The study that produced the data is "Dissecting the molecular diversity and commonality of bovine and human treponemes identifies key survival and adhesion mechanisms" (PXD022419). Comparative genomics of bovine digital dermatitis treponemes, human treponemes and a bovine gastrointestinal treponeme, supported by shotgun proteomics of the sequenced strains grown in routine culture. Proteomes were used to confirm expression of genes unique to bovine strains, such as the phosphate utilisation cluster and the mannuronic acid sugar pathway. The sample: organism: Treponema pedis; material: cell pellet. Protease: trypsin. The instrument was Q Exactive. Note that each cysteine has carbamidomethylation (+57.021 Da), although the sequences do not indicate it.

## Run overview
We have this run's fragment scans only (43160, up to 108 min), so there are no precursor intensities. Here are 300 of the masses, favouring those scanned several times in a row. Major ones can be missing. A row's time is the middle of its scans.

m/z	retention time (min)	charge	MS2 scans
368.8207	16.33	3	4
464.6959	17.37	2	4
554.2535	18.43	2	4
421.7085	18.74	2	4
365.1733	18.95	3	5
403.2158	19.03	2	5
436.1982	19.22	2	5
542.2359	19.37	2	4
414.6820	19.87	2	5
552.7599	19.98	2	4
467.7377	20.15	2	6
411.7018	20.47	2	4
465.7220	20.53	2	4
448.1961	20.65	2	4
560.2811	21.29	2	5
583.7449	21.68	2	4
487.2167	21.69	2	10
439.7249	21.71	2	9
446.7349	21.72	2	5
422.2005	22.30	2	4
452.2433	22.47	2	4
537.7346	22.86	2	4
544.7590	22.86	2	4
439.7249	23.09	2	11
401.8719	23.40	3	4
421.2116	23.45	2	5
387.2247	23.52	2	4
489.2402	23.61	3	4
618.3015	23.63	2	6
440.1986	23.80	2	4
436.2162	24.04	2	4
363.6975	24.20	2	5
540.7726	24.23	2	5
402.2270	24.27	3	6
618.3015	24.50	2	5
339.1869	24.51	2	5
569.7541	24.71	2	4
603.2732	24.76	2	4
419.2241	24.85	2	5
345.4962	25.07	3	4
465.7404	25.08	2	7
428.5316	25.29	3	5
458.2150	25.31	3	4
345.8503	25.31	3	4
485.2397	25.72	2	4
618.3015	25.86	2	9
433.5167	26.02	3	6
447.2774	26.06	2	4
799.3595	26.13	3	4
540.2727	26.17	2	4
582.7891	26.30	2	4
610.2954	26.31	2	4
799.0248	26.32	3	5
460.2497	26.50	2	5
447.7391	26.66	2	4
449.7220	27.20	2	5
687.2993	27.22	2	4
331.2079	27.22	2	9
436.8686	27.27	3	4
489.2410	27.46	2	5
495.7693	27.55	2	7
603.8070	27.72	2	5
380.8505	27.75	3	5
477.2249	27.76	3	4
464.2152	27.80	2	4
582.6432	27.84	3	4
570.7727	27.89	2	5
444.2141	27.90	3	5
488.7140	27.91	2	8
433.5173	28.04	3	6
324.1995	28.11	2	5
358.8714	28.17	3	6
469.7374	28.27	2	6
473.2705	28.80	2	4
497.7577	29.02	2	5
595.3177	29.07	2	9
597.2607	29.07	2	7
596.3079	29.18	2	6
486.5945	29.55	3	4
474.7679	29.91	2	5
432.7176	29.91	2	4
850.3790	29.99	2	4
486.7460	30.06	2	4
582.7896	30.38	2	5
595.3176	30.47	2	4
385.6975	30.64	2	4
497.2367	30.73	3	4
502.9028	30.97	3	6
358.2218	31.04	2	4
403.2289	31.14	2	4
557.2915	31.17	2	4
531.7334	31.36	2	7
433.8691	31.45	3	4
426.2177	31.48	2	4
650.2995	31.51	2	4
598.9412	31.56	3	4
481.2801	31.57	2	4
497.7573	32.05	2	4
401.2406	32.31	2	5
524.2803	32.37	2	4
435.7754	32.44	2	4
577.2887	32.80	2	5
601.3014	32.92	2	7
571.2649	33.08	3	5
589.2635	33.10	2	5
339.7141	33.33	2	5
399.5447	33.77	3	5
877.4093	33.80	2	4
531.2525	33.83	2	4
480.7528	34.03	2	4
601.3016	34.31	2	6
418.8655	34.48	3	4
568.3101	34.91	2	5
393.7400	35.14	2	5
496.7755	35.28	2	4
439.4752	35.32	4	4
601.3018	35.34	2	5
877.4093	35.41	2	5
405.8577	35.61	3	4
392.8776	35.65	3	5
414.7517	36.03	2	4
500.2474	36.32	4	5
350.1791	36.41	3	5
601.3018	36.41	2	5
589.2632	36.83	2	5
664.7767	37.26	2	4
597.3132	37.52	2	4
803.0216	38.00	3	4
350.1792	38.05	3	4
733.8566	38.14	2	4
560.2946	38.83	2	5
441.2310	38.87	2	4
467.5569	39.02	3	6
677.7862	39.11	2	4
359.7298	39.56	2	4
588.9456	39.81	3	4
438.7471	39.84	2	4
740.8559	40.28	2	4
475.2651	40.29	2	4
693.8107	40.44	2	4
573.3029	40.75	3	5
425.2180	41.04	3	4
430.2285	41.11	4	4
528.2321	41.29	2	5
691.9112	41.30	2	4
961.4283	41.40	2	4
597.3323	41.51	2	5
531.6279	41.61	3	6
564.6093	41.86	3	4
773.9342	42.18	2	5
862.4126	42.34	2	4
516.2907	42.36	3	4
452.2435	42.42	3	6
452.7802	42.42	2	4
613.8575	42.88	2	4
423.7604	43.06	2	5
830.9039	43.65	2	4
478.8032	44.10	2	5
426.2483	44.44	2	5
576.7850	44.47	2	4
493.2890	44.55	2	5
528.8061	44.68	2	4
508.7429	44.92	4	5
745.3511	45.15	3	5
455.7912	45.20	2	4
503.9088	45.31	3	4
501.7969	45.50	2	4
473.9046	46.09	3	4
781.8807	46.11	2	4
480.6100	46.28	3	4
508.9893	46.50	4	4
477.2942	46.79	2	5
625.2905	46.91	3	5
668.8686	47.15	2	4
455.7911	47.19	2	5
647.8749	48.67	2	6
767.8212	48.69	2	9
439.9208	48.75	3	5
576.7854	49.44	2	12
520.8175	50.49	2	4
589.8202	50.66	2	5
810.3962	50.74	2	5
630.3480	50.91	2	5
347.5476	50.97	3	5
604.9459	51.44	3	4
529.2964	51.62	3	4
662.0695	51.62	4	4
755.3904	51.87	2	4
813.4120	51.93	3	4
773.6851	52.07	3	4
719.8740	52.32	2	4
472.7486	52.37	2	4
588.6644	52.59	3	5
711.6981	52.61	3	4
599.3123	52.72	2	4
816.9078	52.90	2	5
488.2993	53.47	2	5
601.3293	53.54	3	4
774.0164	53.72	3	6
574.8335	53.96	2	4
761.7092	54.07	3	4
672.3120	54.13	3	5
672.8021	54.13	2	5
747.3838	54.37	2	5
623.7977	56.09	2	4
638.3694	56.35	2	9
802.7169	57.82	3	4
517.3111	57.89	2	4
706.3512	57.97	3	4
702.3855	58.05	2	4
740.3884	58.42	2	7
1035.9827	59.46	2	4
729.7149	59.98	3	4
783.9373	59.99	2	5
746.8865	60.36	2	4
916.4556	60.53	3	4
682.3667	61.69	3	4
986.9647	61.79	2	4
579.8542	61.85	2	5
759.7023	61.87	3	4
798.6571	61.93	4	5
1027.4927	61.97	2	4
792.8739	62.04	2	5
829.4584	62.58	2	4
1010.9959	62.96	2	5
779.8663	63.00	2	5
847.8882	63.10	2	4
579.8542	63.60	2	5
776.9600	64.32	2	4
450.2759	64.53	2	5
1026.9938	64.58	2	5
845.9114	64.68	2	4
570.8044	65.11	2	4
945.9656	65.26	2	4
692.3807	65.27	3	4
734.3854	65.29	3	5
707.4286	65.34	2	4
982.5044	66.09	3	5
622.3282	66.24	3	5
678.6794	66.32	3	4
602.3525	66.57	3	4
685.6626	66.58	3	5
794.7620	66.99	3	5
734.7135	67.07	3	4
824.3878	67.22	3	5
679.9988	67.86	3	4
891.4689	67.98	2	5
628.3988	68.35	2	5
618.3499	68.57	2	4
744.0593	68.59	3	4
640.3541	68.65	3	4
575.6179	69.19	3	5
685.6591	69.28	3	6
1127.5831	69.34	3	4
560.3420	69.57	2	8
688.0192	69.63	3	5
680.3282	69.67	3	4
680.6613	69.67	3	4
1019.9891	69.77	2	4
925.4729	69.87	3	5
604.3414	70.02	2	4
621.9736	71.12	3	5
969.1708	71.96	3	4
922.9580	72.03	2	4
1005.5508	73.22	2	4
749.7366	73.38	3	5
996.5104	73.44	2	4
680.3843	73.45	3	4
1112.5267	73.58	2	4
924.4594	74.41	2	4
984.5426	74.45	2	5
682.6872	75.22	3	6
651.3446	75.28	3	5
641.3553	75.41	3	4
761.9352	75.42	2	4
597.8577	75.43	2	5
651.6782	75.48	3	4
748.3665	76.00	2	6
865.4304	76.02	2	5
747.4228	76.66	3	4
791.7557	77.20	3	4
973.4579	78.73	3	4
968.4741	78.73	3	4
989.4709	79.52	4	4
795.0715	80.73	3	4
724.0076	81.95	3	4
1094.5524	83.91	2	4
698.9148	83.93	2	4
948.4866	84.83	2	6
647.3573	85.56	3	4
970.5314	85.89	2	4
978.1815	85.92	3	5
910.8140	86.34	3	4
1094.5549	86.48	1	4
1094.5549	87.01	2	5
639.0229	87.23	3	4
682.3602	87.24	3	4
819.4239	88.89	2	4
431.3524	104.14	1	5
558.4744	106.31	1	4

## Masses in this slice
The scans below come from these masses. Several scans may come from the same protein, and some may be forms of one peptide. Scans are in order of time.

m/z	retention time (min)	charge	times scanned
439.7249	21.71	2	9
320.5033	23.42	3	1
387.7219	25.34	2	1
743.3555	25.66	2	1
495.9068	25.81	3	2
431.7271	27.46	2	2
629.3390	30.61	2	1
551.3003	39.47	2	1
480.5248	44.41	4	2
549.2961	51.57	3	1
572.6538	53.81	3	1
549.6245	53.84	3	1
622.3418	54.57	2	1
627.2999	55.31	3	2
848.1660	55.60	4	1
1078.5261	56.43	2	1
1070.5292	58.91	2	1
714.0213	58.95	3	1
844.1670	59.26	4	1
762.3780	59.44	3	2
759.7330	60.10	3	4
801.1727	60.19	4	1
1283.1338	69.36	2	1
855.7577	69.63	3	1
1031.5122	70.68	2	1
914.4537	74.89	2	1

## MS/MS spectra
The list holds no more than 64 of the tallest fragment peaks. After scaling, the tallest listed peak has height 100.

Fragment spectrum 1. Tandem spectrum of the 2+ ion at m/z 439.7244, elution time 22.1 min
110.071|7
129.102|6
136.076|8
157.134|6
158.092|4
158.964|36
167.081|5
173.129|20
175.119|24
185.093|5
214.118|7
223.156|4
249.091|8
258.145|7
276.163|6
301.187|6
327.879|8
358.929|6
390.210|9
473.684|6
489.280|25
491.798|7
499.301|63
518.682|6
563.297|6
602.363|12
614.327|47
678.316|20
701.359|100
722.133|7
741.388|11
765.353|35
Assigned peaks: y1-NH3 158.092; y1 175.119; a2 249.091; y3 390.210; y4 489.280; y5 602.363
First choice: M(ox)ELVNTR
Confidence in the match: confident, 99%

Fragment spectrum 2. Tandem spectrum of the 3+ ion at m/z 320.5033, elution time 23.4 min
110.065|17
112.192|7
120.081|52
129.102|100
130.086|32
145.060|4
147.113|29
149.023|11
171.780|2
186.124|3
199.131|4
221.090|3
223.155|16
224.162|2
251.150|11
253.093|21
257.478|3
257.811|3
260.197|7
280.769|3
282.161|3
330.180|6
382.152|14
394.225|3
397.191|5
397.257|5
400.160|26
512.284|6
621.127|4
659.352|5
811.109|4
Assigned peaks: imm(F) 120.081; y1-H2O 129.102; y1-NH3 130.086; a2 145.060; y1 147.113; y3 2+ 199.131; y2 260.197; y7 3+ 282.161; y5 2+ 330.180; y6 2+ 394.225; y3 397.257; int FDH 400.160; y4 512.284; y5 659.352
First choice: DGKFDHIK
Confidence in the match: confident, 99%

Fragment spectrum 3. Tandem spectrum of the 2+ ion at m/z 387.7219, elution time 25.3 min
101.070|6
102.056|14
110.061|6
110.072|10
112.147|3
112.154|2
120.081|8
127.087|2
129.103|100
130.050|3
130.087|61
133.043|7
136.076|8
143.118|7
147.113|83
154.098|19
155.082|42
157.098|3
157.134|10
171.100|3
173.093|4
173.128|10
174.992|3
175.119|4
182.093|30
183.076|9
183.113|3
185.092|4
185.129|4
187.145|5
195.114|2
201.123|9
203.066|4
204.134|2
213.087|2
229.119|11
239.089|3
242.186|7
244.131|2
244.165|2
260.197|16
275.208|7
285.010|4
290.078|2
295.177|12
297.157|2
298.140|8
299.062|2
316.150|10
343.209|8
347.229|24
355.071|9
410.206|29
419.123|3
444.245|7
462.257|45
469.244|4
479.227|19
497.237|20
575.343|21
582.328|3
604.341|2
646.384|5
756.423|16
Assigned peaks: a1 101.070; y1-H2O 129.103; y1-NH3 130.087; y1 147.113; int AL-CO 157.134; int SL-CO 173.128; b2-H2O 182.093; b2-NH3 183.076; int SL-H2O 183.113; int AL 185.129; int SL 201.123; int DS 203.066; int LD 229.119; y2-H2O 242.186; y2 260.197; b3-H2O 295.177; int LDS-H2O 298.140; int LDS 316.150; y3 347.229; b4-H2O 410.206; y4-H2O 444.245; y4 462.257; b5-H2O 497.237; y5 575.343; y6 646.384
First choice: QALDSLK
Confidence in the match: confident, 99%

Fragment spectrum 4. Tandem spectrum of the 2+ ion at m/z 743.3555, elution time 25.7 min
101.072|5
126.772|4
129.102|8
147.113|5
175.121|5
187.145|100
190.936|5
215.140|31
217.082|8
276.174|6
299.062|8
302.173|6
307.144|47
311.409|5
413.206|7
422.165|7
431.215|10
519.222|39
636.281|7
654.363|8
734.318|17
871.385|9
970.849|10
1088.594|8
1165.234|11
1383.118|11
Assigned peaks: y1-H2O 129.102; y1 147.113; a2 187.145; b2 215.140; int SE 217.082; b3 302.173; y2 307.144; b4-H2O 413.206; b4 431.215; y4 519.222; y6 734.318; y7 871.385
First choice: TISEIAHTNPDCK
Confidence in the match: confident, 99%

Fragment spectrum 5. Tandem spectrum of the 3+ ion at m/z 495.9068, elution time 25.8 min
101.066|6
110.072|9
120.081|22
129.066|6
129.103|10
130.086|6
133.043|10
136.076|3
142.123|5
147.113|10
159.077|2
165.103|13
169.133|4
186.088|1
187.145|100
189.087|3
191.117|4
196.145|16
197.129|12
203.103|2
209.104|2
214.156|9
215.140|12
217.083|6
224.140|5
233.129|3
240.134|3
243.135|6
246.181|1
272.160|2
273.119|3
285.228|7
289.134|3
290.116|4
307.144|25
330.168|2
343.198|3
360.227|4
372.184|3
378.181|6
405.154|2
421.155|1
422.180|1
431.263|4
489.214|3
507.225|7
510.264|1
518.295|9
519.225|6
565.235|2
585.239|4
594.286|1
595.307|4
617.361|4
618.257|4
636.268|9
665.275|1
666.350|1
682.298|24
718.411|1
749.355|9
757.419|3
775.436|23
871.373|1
Same neutral mass as scan 4, in a different charge state and at about the same time. The peaks in common include that scan's b2, y1, y2, y4 and y7.
Assigned peaks: imm(H) 110.072; y1-H2O 129.103; y1-NH3 130.086; imm(C(cam)) 133.043; y1 147.113; a2 187.145; b2-H2O 197.129; b2 215.140; y2-H2O 289.134; y2-NH3 290.116; y2 307.144; int ISE 330.168; y4 519.225; y7 871.373
First choice: TISEIAHTNPDCK
Confidence in the match: probable, 90%
Further peaks fit a co-eluting peptide: TLGTVSANVK/2 at m/z 495.29, with y2 246.181; b3 272.160; y3 360.227; y4 431.263; y5 518.295; y6 617.361; y7 718.411; y8 775.436

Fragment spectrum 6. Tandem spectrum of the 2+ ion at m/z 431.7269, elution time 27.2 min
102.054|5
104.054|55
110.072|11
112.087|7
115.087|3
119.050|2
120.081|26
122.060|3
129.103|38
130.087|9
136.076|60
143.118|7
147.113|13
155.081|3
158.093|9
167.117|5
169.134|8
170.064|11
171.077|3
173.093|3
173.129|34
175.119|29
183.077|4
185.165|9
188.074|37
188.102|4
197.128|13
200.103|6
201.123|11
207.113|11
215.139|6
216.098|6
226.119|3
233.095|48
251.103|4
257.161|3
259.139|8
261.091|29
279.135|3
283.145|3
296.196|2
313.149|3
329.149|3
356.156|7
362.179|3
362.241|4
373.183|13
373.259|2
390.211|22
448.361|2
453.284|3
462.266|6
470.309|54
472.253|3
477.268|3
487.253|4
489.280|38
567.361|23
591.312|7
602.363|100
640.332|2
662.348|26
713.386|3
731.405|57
Compared with scan 1, this peptide measures about 16.00 Da lighter. Recurring here: that scan's y1, y3, y4 and y5.
Assigned peaks: imm(E) 102.054; imm(M) 104.054; imm(R-NH3) 112.087; y1-NH3 158.093; y1 175.119; int NT-CO 188.102; int NT 216.098; a2 233.095; y2-NH3 259.139; b2 261.091; y3-NH3 373.183; y3 390.211; y4-NH3 472.253; y4 489.280; y5 602.363; y6 731.405
First choice: MELVNTR
Confidence in the match: confident, 99%

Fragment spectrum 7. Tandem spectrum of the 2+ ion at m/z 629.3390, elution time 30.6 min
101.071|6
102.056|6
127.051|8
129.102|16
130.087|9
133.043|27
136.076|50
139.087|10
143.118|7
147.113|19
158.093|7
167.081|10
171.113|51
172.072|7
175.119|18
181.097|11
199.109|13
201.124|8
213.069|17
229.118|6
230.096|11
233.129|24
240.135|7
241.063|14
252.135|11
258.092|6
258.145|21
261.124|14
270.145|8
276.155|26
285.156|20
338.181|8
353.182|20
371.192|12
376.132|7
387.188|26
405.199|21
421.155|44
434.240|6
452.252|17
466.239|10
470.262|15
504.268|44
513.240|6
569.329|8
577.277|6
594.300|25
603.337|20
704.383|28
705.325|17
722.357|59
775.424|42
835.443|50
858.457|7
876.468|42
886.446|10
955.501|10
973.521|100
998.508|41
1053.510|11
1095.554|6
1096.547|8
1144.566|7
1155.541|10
Assigned peaks: imm(E) 102.056; y1-H2O 129.102; y1-NH3 130.087; a2 143.118; y1 147.113; b2 171.113; int GN 172.072; int PT-H2O 181.097; int PT 199.109; int TV 201.124; int VE 229.118; int PTA-H2O 252.135; y2-H2O 258.145; int PTA 270.145; y2 276.155; b3 285.156; int PTAT 371.192; y3-H2O 387.188; y3 405.199; int PTATV 470.262; y4 504.268; int PTATVV 569.329; y5 603.337; y6 704.383; y7 775.424; y8-H2O 858.457; y8 876.468; y9 973.521
First choice: LGNPTATVVEEK
Confidence in the match: confident, 99%
Further peaks fit a co-eluting peptide: CPYLQQQYR/2 at m/z 628.30, with y1 175.119; b2 258.092; y2 338.181; b3 421.155; y3 466.239; y4 594.300; y5 722.357; y6 835.443; y7 998.508; y8 1095.554

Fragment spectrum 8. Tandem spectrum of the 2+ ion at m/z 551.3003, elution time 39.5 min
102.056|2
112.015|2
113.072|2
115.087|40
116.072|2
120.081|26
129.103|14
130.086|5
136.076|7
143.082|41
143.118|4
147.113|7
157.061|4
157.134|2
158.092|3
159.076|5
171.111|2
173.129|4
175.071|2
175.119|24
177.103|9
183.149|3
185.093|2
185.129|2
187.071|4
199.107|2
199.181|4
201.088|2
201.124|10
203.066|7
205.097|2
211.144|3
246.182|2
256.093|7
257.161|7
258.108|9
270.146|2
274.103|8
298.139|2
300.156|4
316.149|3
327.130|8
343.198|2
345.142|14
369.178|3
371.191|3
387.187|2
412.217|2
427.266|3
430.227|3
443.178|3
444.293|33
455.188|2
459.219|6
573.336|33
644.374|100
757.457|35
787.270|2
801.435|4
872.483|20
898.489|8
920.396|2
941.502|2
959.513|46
Assigned peaks: imm(E) 102.056; a2 115.087; b2 143.082; int GL-CO 143.118; int IA-CO 157.134; y1-NH3 158.092; int AS 159.076; int GL 171.111; int SD-CO 175.071; y1 175.119; int IA 185.129; int EG 187.071; int AE 201.088; int SD 203.066; int ASD-H2O 256.093; y2-NH3 257.161; int AEG 258.108; int ASD 274.103; int SDI-H2O 298.139; int DIA 300.156; int SDI 316.149; b4-H2O 327.130; b4 345.142; int IAEG 371.191; int ASDI 387.187; y4-NH3 427.266; y4 444.293; y5 573.336; y6 644.374; y7 757.457; y8 872.483; y9-H2O 941.502; y9 959.513
First choice: AASDIAEGLVR
Confidence in the match: confident, 99%

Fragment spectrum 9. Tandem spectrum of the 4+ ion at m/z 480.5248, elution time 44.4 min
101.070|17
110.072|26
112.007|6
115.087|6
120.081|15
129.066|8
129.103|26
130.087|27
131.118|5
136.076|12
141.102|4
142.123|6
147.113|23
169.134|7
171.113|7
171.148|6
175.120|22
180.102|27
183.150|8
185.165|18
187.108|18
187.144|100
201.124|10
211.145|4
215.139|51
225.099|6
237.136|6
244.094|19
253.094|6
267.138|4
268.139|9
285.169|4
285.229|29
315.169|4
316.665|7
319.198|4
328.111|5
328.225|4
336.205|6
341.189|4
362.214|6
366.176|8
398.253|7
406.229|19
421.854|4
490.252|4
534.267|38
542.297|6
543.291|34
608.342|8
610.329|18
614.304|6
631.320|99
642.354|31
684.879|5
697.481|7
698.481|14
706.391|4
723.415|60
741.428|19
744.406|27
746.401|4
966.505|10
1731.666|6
Assigned peaks: imm(Q) 101.070; imm(H) 110.072; y1-H2O 129.103; y1-NH3 130.087; y1 147.113; int GAD 244.094; y3 319.198; int VVH 336.205; b6 2+ 362.214; b3 398.253; y4 406.229; y11 2+ 542.297; y5 543.291; y6 642.354; b6-NH3 706.391; b6 723.415; y7 741.428
First choice: LQRPLDLGADVVVHSATK
Confidence in the match: confident, 99%

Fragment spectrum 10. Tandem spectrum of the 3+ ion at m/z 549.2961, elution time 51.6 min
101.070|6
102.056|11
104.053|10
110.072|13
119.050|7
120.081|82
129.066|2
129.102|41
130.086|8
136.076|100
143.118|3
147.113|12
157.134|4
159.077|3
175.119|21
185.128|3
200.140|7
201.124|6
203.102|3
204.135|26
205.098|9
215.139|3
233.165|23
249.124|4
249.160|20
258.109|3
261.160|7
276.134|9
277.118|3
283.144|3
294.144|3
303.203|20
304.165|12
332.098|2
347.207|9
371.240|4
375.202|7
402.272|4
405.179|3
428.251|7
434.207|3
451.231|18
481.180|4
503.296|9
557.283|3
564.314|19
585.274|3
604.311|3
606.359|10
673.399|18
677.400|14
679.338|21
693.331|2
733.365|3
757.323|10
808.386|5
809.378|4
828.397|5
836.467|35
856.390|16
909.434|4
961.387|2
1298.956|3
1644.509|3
Assigned peaks: int AG-CO 101.070; imm(H) 110.072; imm(F) 120.081; int AG 129.066; y1-H2O 129.102; y1-NH3 130.086; imm(Y) 136.076; y1 147.113; int IA-CO 157.134; int IA 185.128; y2 204.135; int GF 205.098; a2 249.160; int AGF 276.134; y3 303.203; int GFV 304.165; int AGFV 375.202; y4 402.272; a5 557.283; b5 585.274; y6 606.359; y7 677.400; b7 757.323; a8 828.397; b8 856.390
First choice: YLNGHGDVIAGFVVGK
Confidence in the match: confident, 99%
Further peaks fit a co-eluting peptide: AKFEQMTEDLFER/3 at m/z 548.60, with y1 175.119; b2 200.140; b3 347.207; y3 451.231; y4 564.314; b5 604.311; y5 679.338; y6 808.386; y7 909.434

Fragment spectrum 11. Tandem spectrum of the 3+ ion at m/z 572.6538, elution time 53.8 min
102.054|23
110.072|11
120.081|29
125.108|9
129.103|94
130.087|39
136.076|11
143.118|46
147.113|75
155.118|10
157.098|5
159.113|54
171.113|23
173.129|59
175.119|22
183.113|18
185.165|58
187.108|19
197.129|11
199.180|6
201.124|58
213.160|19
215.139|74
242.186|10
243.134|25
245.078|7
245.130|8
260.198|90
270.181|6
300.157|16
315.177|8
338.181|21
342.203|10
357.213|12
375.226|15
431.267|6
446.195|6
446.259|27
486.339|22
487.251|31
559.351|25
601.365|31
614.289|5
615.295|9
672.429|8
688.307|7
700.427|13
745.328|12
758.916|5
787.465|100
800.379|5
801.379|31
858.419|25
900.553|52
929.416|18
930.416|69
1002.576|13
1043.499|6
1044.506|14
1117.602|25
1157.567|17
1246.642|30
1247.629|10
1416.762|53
Assigned peaks: imm(E) 102.054; y1-H2O 129.103; y1-NH3 130.087; y1 147.113; a2 173.129; b2-H2O 183.113; b2 201.124; y2-H2O 242.186; y2 260.198; int VGL 270.181; int GLE 300.157; int DII 342.203; b4 357.213; y3 375.226; y4 446.259; y5 559.351; y6 672.429; y7 787.465; y9 1002.576; b10 1044.506; y10 1117.602; y11 1246.642; y13 1416.762
First choice: LSVGLEDSKDIIADLK
Confidence in the match: confident, 99%

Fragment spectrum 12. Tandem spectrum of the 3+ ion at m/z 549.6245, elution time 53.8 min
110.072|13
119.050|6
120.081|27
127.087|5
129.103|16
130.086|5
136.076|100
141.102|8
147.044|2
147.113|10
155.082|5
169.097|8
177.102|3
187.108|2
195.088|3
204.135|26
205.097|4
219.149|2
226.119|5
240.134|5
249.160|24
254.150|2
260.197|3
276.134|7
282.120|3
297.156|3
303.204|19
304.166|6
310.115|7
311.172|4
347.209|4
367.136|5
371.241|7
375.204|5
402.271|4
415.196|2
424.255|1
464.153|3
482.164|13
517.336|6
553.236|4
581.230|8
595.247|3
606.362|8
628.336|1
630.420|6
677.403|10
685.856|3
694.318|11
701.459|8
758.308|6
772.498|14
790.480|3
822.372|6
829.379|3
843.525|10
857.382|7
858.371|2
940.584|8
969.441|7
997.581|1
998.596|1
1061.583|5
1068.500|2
Compared with scan 10, this peptide measures about 0.99 Da heavier. The peaks in common include that scan's y1, y2, y3, y4, y6 and y7. Moved by the same mass: that scan's b7 to 758.308, b8 to 857.382.
Assigned peaks: imm(H) 110.072; imm(F) 120.081; y1-H2O 129.103; y1-NH3 130.086; imm(Y) 136.076; y1 147.113; int GF-CO 177.102; y2-NH3 187.108; int GH 195.088; y2 204.135; int GF 205.097; a2 249.160; int AGF 276.134; y3 303.204; int GFV 304.166; int N(deam)GH 310.115; int N(deam)GHG 367.136; int AGFV 375.204; y4 402.271; y6 606.362; y13 2+ 628.336; y7 677.403; y14 2+ 685.856; b7 758.308; y8 790.480; a8 829.379; b8 857.382; y11 1061.583
First choice: YLN(deam)GHGDVIAGFVVGK
Confidence in the match: probable, 95%

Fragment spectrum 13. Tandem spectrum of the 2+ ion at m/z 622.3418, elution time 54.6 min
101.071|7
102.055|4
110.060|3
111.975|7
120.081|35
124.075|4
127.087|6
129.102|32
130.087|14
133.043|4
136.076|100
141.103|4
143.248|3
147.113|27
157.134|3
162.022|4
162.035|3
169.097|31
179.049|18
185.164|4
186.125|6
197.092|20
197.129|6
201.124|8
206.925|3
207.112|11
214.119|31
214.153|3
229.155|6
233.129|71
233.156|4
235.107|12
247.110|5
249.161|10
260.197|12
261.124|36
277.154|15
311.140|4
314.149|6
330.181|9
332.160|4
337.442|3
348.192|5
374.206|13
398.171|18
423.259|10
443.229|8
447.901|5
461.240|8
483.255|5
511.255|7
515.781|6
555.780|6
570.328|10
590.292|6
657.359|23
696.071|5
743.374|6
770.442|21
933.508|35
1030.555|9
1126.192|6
Assigned peaks: imm(F) 120.081; y1-H2O 129.102; y1-NH3 130.087; imm(Y) 136.076; y1 147.113; a2 186.125; b2-NH3 197.092; int LS 201.124; int SF-CO 207.112; b2 214.119; int PY-CO 233.129; int SF 235.107; int YL-CO 249.161; y2 260.197; int PY 261.124; int YL 277.154; int FY 311.140; int LSF-H2O 330.181; int LSF 348.192; int PYL 374.206; int SFY 398.171; y3 423.259; int PYLS 461.240; int YLSF 511.255; y8 2+ 515.781; y4 570.328; y5 657.359; y6 770.442; y7 933.508; y8 1030.555
First choice: VNPYLSFYIK
Confidence in the match: confident, 99%

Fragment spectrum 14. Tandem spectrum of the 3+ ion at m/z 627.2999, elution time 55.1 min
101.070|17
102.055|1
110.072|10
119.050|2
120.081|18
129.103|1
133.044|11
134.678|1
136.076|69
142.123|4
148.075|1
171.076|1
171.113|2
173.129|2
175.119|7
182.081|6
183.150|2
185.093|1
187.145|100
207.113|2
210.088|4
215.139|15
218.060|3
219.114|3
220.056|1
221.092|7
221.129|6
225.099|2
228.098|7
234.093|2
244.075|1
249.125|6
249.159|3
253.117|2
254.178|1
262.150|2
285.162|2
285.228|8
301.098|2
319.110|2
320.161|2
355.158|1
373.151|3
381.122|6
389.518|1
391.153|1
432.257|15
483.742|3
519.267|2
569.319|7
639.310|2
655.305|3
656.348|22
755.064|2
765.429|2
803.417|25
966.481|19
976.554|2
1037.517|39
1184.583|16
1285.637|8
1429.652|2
Assigned peaks: imm(H) 110.072; imm(F) 120.081; imm(C(cam)) 133.044; imm(Y) 136.076; int GL 171.113; y1 175.119; a2 187.145; b2 215.139; int GC 218.060; int FA 219.114; int YG 221.092; int TF-CO 221.129; int SH 225.099; int TF 249.125; y2 262.150; y5 2+ 285.162; int GCT-H2O 301.098; int GCT 319.110; y6-NH3 2+ 320.161; int YGC 381.122; y4 432.257; y8 2+ 483.742; y9 2+ 519.267; y5 569.319; y6 656.348; y7 803.417; y8 966.481; y9 1037.517; y10 1184.583; y11 1285.637
First choice: TLYGCTFAYFSHGLSR
Confidence in the match: confident, 99%

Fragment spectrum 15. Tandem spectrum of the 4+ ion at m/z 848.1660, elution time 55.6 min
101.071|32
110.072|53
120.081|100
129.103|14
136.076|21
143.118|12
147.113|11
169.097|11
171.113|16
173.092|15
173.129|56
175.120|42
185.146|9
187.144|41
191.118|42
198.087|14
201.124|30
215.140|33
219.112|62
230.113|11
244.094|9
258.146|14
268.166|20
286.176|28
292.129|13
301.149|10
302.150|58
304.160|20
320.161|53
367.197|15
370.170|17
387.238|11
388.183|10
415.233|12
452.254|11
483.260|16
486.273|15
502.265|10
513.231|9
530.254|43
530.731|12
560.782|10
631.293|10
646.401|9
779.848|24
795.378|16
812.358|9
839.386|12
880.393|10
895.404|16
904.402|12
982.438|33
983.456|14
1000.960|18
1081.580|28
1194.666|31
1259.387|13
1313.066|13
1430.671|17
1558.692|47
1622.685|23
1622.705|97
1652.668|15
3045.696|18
Assigned peaks: imm(Q) 101.071; imm(H) 110.072; imm(F) 120.081; imm(Y) 136.076; int AV-CO 143.118; int PA 169.097; int AV 171.113; int SL-CO 173.129; y1 175.120; int TL-CO 187.144; a2 191.118; int SL 201.124; int TL 215.140; b2 219.112; int GDA 244.094; int AVS 258.146; int ATL-H2O 268.166; int ATL 286.176; b3-H2O 302.150; y2 304.160; b3 320.161; b4-H2O 415.233; b5-H2O 486.273; y4-NH3 513.231; y4 530.254; y5 631.293; y15 2+ 880.393; y7 895.404; y8 982.438; y17 2+ 1000.960; b27 2+ 1430.671; y14 1622.705
First choice: FATLAVSLGDAETLIQHPASM(ox)THSTYTPEER
Confidence in the match: probable, 90%
Further peaks fit a co-eluting peptide: ATQSILTITSNVVYGK/2 at m/z 847.97, with y1 147.113; b2 173.092; b3 301.149; y3 367.197; b4 388.183; y10 1081.580; y11 1194.666

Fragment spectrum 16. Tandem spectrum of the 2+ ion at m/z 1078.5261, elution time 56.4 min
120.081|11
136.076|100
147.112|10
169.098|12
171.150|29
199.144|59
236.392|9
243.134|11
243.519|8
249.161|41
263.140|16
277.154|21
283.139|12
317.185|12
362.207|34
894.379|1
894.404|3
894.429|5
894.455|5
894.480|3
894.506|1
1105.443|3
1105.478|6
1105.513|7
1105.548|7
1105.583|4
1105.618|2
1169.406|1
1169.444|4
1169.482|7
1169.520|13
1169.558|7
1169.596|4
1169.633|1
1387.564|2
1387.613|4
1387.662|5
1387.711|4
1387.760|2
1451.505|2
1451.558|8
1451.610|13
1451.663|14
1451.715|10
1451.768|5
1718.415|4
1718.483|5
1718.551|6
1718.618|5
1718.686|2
Assigned peaks: imm(Y) 136.076; y1 147.112; int PA 169.098; a2 171.150; b2 199.144; int LE 243.134; int YL-CO 249.161; int VY 263.140; int YL 277.154; int PAN 283.139; b3 362.207; y9 1169.520; y12-CH4SO 1387.662; y12 1451.663
First choice: VVYLETPANPNM(ox)YLCDIK
Confidence in the match: probable, 90%

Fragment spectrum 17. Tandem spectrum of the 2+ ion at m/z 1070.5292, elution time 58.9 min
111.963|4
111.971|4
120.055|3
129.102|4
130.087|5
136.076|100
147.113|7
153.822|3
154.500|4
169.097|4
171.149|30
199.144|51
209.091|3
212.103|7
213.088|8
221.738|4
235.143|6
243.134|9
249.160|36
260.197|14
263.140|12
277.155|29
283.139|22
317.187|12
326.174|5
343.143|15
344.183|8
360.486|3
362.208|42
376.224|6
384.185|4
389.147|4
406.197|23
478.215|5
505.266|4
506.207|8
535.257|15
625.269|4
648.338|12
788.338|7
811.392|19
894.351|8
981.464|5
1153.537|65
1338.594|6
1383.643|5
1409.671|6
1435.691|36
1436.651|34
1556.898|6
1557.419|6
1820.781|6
Compared with scan 16, the neutral mass is about 15.99 Da lighter. Shared peaks include that scan's b2, b3 and y1. Moved by the same mass: scan 16's y9 to 1153.537.
Assigned peaks: y1-H2O 129.102; y1-NH3 130.087; imm(Y) 136.076; y1 147.113; int PA 169.097; a2 171.149; b2 199.144; int NP 212.103; int VY-CO 235.143; int LE 243.134; int YL-CO 249.160; y2 260.197; int VY 263.140; int YL 277.155; int PAN 283.139; int LET-H2O 326.174; int PNM 343.143; int LET 344.183; b3 362.208; int VYL 376.224; int TPAN 384.185; int LCD 389.147; int YLE 406.197; int VYLE 505.266; int PNMY 506.207; y4 535.257; y5 648.338; y9 1153.537
First choice: VVYLETPANPNMYLCDIK
Confidence in the match: confident, 99%

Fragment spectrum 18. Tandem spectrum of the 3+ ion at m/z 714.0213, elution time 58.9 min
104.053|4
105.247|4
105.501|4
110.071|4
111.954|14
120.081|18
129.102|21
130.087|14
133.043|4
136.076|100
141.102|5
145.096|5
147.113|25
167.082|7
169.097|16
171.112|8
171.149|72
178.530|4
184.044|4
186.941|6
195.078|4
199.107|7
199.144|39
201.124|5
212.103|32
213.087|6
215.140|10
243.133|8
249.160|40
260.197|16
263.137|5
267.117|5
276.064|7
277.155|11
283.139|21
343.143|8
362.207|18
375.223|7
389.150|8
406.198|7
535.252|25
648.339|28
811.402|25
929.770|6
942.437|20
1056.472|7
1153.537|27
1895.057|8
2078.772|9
The same neutral mass as scan 17, at another charge and at about the same time. Shared peaks include that scan's b2, b3, y1, y2, y4, y5 and y9.
Assigned peaks: imm(M) 104.053; y1-H2O 129.102; y1-NH3 130.087; imm(C(cam)) 133.043; imm(Y) 136.076; int PA-CO 141.102; y1 147.113; int PA 169.097; int TP-CO 171.112; a2 171.149; int TP 199.107; b2 199.144; int NP 212.103; int LE-CO 215.140; int LE 243.133; int YL-CO 249.160; y2 260.197; int VY 263.137; int CD 276.064; int YL 277.155; int PAN 283.139; int PNM 343.143; b3 362.207; y3 375.223; int LCD 389.150; int YLE 406.198; y4 535.252; y5 648.339; y6 811.402; y7 942.437; y9 1153.537
First choice: VVYLETPANPNMYLCDIK
Confidence in the match: confident, 99%

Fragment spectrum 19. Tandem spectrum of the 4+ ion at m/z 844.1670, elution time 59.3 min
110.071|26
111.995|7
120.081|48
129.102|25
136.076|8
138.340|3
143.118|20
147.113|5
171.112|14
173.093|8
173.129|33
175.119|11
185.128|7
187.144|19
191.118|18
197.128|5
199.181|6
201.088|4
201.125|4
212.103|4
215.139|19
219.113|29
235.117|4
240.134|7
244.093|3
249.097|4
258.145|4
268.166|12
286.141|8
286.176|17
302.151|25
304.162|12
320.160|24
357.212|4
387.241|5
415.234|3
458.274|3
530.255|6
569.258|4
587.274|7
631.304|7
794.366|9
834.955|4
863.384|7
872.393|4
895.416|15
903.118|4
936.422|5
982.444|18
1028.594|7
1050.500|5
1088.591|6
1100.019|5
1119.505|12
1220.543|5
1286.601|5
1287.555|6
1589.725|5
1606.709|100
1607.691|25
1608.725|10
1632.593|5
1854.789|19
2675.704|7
Against scan 15, the neutral mass is about 16.00 Da lighter. The peaks in common include that scan's b2, b3, y1, y2, y4, y5, y7 and y8. Shifted by that mass, divided by the ion's charge: scan 15's y14 to 1606.709, y15 2+ to 872.393.
Assigned peaks: imm(H) 110.071; imm(F) 120.081; imm(Y) 136.076; int AV-CO 143.118; int AV 171.112; int AT 173.093; int SL-CO 173.129; y1 175.119; int LA 185.128; int TL-CO 187.144; a2 191.118; int TL-H2O 197.128; int AE 201.088; int SL 201.125; int TL 215.139; b2 219.113; int HP 235.117; int AVS-H2O 240.134; int GDA 244.093; int AVS 258.145; int ATL-H2O 268.166; int LGD 286.141; int ATL 286.176; b3-H2O 302.151; y2 304.162; b3 320.160; int ATLA 357.212; b4-H2O 415.234; y4 530.255; y5 631.304; y6 794.366; y15-H2O 2+ 863.384; y15 2+ 872.393; y7 895.416; y16 2+ 936.422; y8 982.444; y19 2+ 1100.019; y9 1119.505; y10 1220.543; y14 1606.709; y16-NH3 1854.789
First choice: FATLAVSLGDAETLIQHPASMTHSTYTPEER
Confidence in the match: confident, 99%

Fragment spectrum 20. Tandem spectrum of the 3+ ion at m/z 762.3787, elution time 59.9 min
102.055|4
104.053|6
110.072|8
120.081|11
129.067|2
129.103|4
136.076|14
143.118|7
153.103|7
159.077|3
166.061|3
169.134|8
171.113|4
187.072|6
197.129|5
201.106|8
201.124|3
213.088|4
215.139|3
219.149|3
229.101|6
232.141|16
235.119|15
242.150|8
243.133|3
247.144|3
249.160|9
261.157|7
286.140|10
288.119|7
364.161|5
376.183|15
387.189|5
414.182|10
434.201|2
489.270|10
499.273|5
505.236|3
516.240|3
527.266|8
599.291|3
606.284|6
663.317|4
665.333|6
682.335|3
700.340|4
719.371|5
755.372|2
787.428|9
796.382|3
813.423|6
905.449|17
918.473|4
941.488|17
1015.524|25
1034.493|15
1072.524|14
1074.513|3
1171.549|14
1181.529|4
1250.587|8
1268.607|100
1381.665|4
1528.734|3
Assigned peaks: imm(E) 102.055; imm(H) 110.072; imm(F) 120.081; b2 129.067; int GL-CO 143.118; int TG 159.077; int GL 171.113; int GE 187.072; int LT-H2O 197.129; int LT 215.139; int VF-CO 219.149; y2 232.141; int PH 235.119; b3 242.150; int LE 243.133; int VF 247.144; int GEV 286.140; int ETG 288.119; int PHE 364.161; int TGEV 387.189; y4 434.201; int EVFI 489.270; y5 505.236; y6 606.284; y12-H2O 2+ 682.335; y7 719.371; y8 905.449; y9 1034.493; y10 1171.549; y11-H2O 1250.587; y11 1268.607
First choice: AGLETGEVFIPHEWLTASDGR
Confidence in the match: confident, 99%

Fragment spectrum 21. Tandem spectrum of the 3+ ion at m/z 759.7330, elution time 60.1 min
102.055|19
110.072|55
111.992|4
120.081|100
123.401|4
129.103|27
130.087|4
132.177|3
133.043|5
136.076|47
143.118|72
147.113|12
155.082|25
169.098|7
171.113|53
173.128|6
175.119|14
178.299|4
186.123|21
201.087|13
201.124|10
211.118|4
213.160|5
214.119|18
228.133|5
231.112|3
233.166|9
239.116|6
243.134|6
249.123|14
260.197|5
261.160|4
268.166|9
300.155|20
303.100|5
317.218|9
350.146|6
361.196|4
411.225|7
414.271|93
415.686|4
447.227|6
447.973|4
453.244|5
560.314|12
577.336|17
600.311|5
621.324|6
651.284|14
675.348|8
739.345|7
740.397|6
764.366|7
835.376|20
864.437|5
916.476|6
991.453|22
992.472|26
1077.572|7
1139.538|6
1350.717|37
Assigned peaks: imm(E) 102.055; imm(H) 110.072; imm(F) 120.081; y1-H2O 129.103; y1-NH3 130.087; imm(Y) 136.076; a2 143.118; y1 147.113; int PG 155.082; int PA 169.098; b2 171.113; int SI-CO 173.128; int AE 201.087; int SI 201.124; int TH-CO 211.118; int FL-CO 233.166; int TH 239.116; int LE 243.134; y2 260.197; int FL 261.160; int PGL 268.166; b3 300.155; y3 317.218; int PALE 411.225; y4 414.271; b4 447.227; b5 560.314; y5 577.336; y6 740.397; y12 1350.717
First choice: VAEFLETHPALESIYYPGLK
Confidence in the match: confident, 99%

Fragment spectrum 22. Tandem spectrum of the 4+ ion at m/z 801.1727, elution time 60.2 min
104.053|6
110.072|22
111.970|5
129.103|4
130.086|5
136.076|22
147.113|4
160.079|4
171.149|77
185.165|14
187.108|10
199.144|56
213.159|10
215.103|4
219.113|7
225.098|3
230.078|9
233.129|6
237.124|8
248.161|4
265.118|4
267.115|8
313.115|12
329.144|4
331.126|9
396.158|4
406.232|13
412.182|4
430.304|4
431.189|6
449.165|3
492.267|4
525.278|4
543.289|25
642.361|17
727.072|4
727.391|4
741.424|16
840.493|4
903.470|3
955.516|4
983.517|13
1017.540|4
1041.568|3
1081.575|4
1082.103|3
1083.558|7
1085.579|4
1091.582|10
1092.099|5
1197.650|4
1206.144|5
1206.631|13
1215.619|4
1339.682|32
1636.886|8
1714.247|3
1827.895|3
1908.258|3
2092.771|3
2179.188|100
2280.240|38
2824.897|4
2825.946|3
Relative to scan 9, the neutral mass is about 1282.59 Da heavier. Shared peaks include scan 9's y1, y4, y5, y6 and y7.
Assigned peaks: imm(M) 104.053; imm(H) 110.072; y1-H2O 129.103; y1-NH3 130.086; imm(Y) 136.076; y1 147.113; a2 171.149; int VD-CO 187.108; b2 199.144; int VD 215.103; int HS 225.098; int DN 230.078; int TY-CO 237.124; y2 248.161; int TY 265.118; int DNT-H2O 313.115; int VDN 329.144; int DNT 331.126; int TYM 396.158; y4 406.232; y5-H2O 525.278; y5 543.289; y6 642.361; y20 3+ 727.072; y7 741.424; y8 840.493; y9 955.516; y19 2+ 1041.568; y20-NH3 2+ 1081.575; y22 2+ 1206.144; y20 2179.188; y21 2280.240
First choice: VVVDNTYMTPYLQRPLDLGADVVVHSATK
Confidence in the match: confident, 99%

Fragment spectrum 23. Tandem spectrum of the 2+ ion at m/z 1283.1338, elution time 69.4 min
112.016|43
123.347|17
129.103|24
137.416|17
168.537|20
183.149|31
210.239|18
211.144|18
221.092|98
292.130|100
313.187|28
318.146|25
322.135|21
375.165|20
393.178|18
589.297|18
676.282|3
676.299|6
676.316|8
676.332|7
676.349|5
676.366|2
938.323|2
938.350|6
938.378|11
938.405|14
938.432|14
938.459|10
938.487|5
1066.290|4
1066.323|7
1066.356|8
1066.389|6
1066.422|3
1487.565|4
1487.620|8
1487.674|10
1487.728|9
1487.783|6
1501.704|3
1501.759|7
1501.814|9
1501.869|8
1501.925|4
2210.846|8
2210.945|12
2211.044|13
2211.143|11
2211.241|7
Assigned peaks: y1-H2O 129.103; b2 221.092; b3 292.130; int GALA 313.187; int YQT 393.178; y6 589.297; y7 676.332; y9 938.432; y14 1487.728
First choice: YGALATPIYQTSTFIFDSAEQGGK
Confidence in the match: probable, 90%

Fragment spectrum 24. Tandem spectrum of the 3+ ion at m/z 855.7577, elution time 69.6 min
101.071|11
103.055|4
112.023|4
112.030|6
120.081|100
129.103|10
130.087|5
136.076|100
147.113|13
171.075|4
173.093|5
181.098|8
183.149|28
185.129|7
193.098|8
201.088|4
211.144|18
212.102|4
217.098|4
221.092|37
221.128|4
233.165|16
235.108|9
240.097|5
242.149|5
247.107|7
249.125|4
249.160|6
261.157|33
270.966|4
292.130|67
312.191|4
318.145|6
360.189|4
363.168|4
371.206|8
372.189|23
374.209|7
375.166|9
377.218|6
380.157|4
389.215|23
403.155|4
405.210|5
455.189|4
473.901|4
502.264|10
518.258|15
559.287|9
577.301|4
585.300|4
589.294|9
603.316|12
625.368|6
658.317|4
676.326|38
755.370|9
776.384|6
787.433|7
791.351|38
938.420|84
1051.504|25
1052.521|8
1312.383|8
The same neutral mass as scan 23, at another charge and at about the same time. Recurring here: that scan's b2, b3, y6, y7 and y9.
Assigned peaks: imm(Q) 101.071; imm(F) 120.081; y1-H2O 129.103; y1-NH3 130.087; imm(Y) 136.076; y1 147.113; int AT 173.093; int PI-CO 183.149; int AL 185.129; a2 193.098; int AE 201.088; int PI 211.144; b2 221.092; int TF-CO 221.128; int GAL 242.149; int TF 249.125; y3 261.157; b3 292.130; int TPI 312.191; y4-H2O 371.206; y4-NH3 372.189; int PIY 374.209; a4 377.218; y4 389.215; b4 405.210; int PIYQ 502.264; y5 518.258; b6-H2O 559.287; b6 577.301; y6 589.294; int PIYQT 603.316; y7-H2O 658.317; y7 676.326; b8 787.433; y8 791.351; y9 938.420; y10 1051.504
First choice: YGALATPIYQTSTFIFDSAEQGGK
Confidence in the match: confident, 99%

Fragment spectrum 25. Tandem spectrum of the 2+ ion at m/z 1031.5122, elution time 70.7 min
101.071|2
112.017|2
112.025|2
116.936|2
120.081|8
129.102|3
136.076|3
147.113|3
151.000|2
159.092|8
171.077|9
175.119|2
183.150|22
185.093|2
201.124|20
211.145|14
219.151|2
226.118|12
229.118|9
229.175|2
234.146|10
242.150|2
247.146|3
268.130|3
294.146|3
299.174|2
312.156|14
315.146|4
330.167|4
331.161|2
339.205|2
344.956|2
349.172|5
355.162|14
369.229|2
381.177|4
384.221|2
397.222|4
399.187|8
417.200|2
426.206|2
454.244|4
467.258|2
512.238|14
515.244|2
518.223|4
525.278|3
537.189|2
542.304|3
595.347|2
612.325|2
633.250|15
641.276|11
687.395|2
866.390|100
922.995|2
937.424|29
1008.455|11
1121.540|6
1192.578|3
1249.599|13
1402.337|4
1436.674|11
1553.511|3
Assigned peaks: imm(Q) 101.071; y1-H2O 129.102; imm(Y) 136.076; y1 147.113; imm(W) 159.092; int PI-CO 183.150; int SP 185.093; a2 201.124; int PI 211.145; int PQ 226.118; b2 229.118; y2 234.146; int GAL 242.150; b3-H2O 312.156; int WGA 315.146; b3 330.167; y3-H2O 331.161; y3 349.172; int PQE 355.162; int PIW 397.222; b4-H2O 399.187; b4 417.200; int PIWG 454.244; y4 512.238; int PQEY 518.223; int PQEYD 633.250; y5 641.276; y7 866.390; y8 937.424; y9 1008.455; y10 1121.540; y11 1192.578; y12 1249.599
First choice: DLTSPIWGALAAPQEYDSK
Confidence in the match: confident, 99%

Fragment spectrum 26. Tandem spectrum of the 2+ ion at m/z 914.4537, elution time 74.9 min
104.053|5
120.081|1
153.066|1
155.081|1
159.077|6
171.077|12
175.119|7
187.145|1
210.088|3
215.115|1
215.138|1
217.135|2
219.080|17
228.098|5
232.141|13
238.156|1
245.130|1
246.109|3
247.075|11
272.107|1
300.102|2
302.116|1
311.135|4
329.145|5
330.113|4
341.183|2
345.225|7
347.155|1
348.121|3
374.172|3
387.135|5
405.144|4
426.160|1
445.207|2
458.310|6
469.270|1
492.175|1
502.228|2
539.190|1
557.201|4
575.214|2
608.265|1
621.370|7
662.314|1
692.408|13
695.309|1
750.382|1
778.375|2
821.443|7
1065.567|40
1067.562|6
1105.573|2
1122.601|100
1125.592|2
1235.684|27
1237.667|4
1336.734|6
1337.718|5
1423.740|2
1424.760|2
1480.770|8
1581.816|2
Assigned peaks: imm(M) 104.053; imm(F) 120.081; int GP 155.081; int TG 159.077; y1 175.119; int TL-CO 187.145; y2-NH3 215.115; int TL 215.138; int PF-CO 217.135; a2 219.080; int TGS-H2O 228.098; y2 232.141; int PF 245.130; int TGS 246.109; b2 247.075; b3-H2O 330.113; y3 345.225; int TGST 347.155; b3 348.121; int PFE 374.172; b4-H2O 387.135; b4 405.144; int PFEA 445.207; y4 458.310; b5 492.175; b6-H2O 575.214; y5 621.370; y6 692.408; y7 821.443; y9 1065.567; y10-NH3 1105.573; y10 1122.601; y11 1235.684; y12 1336.734; y13 1423.740; y14 1480.770; y15 1581.816
First choice: DMTGSTLGPFEAYLIGR
Confidence in the match: confident, 99%

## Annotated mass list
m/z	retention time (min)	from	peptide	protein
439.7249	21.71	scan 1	M(ox)ELVNTR	Uncharacterized protein (S5ZWL6)
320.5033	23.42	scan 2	DGKFDHIK	Uncharacterized protein (S5ZWL6)
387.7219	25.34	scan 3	QALDSLK	megL
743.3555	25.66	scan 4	TISEIAHTNPDCK	megL
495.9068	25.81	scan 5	TISEIAHTNPDCK	megL
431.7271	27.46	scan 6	MELVNTR	Uncharacterized protein (S5ZWL6)
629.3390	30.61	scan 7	LGNPTATVVEEK	megL
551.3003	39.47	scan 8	AASDIAEGLVR	megL
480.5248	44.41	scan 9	LQRPLDLGADVVVHSATK	megL
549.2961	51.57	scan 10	YLNGHGDVIAGFVVGK	megL
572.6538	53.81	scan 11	LSVGLEDSKDIIADLK	megL
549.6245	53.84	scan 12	YLN(deam)GHGDVIAGFVVGK	megL
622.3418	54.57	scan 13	VNPYLSFYIK	Uncharacterized protein (S5ZWL6)
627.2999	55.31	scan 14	TLYGCTFAYFSHGLSR	megL
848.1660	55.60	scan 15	FATLAVSLGDAETLIQHPASM(ox)THSTYTPEER	megL
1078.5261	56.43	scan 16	VVYLETPANPNM(ox)YLCDIK	megL
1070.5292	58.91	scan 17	VVYLETPANPNMYLCDIK	megL
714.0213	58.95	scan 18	VVYLETPANPNMYLCDIK	megL
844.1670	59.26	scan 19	FATLAVSLGDAETLIQHPASMTHSTYTPEER	megL
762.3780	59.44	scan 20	AGLETGEVFIPHEWLTASDGR	Uncharacterized protein (S5ZWL6)
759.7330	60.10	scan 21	VAEFLETHPALESIYYPGLK	megL
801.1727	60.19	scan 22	VVVDNTYMTPYLQRPLDLGADVVVHSATK	megL
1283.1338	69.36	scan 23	YGALATPIYQTSTFIFDSAEQGGK	megL
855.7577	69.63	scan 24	YGALATPIYQTSTFIFDSAEQGGK	megL
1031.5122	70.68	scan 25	DLTSPIWGALAAPQEYDSK	Uncharacterized protein (S5ZWL6)
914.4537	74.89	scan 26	DMTGSTLGPFEAYLIGR	megL

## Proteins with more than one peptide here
- Scans 1, 2, 6, 13, 20 and 25: 5 peptides of Uncharacterized protein (TPE_2316, S5ZWL6, Treponema pedis). These scans cover residues 57-77, 80-104 and 110-128 of its 139 residues.
- Scans 3, 4, 5, 7, 8, 9, 10, 11, 12, 14, 15, 16, 17, 18, 19, 21, 22, 23, 24 and 26: 14 peptides of L-methionine gamma-lyase (megL, S5ZP67, Treponema pedis). These scans cover residues 29-52, 66-77, 116-131, 157-232, 246-262, 281-300 and 339-403 of its 403 residues.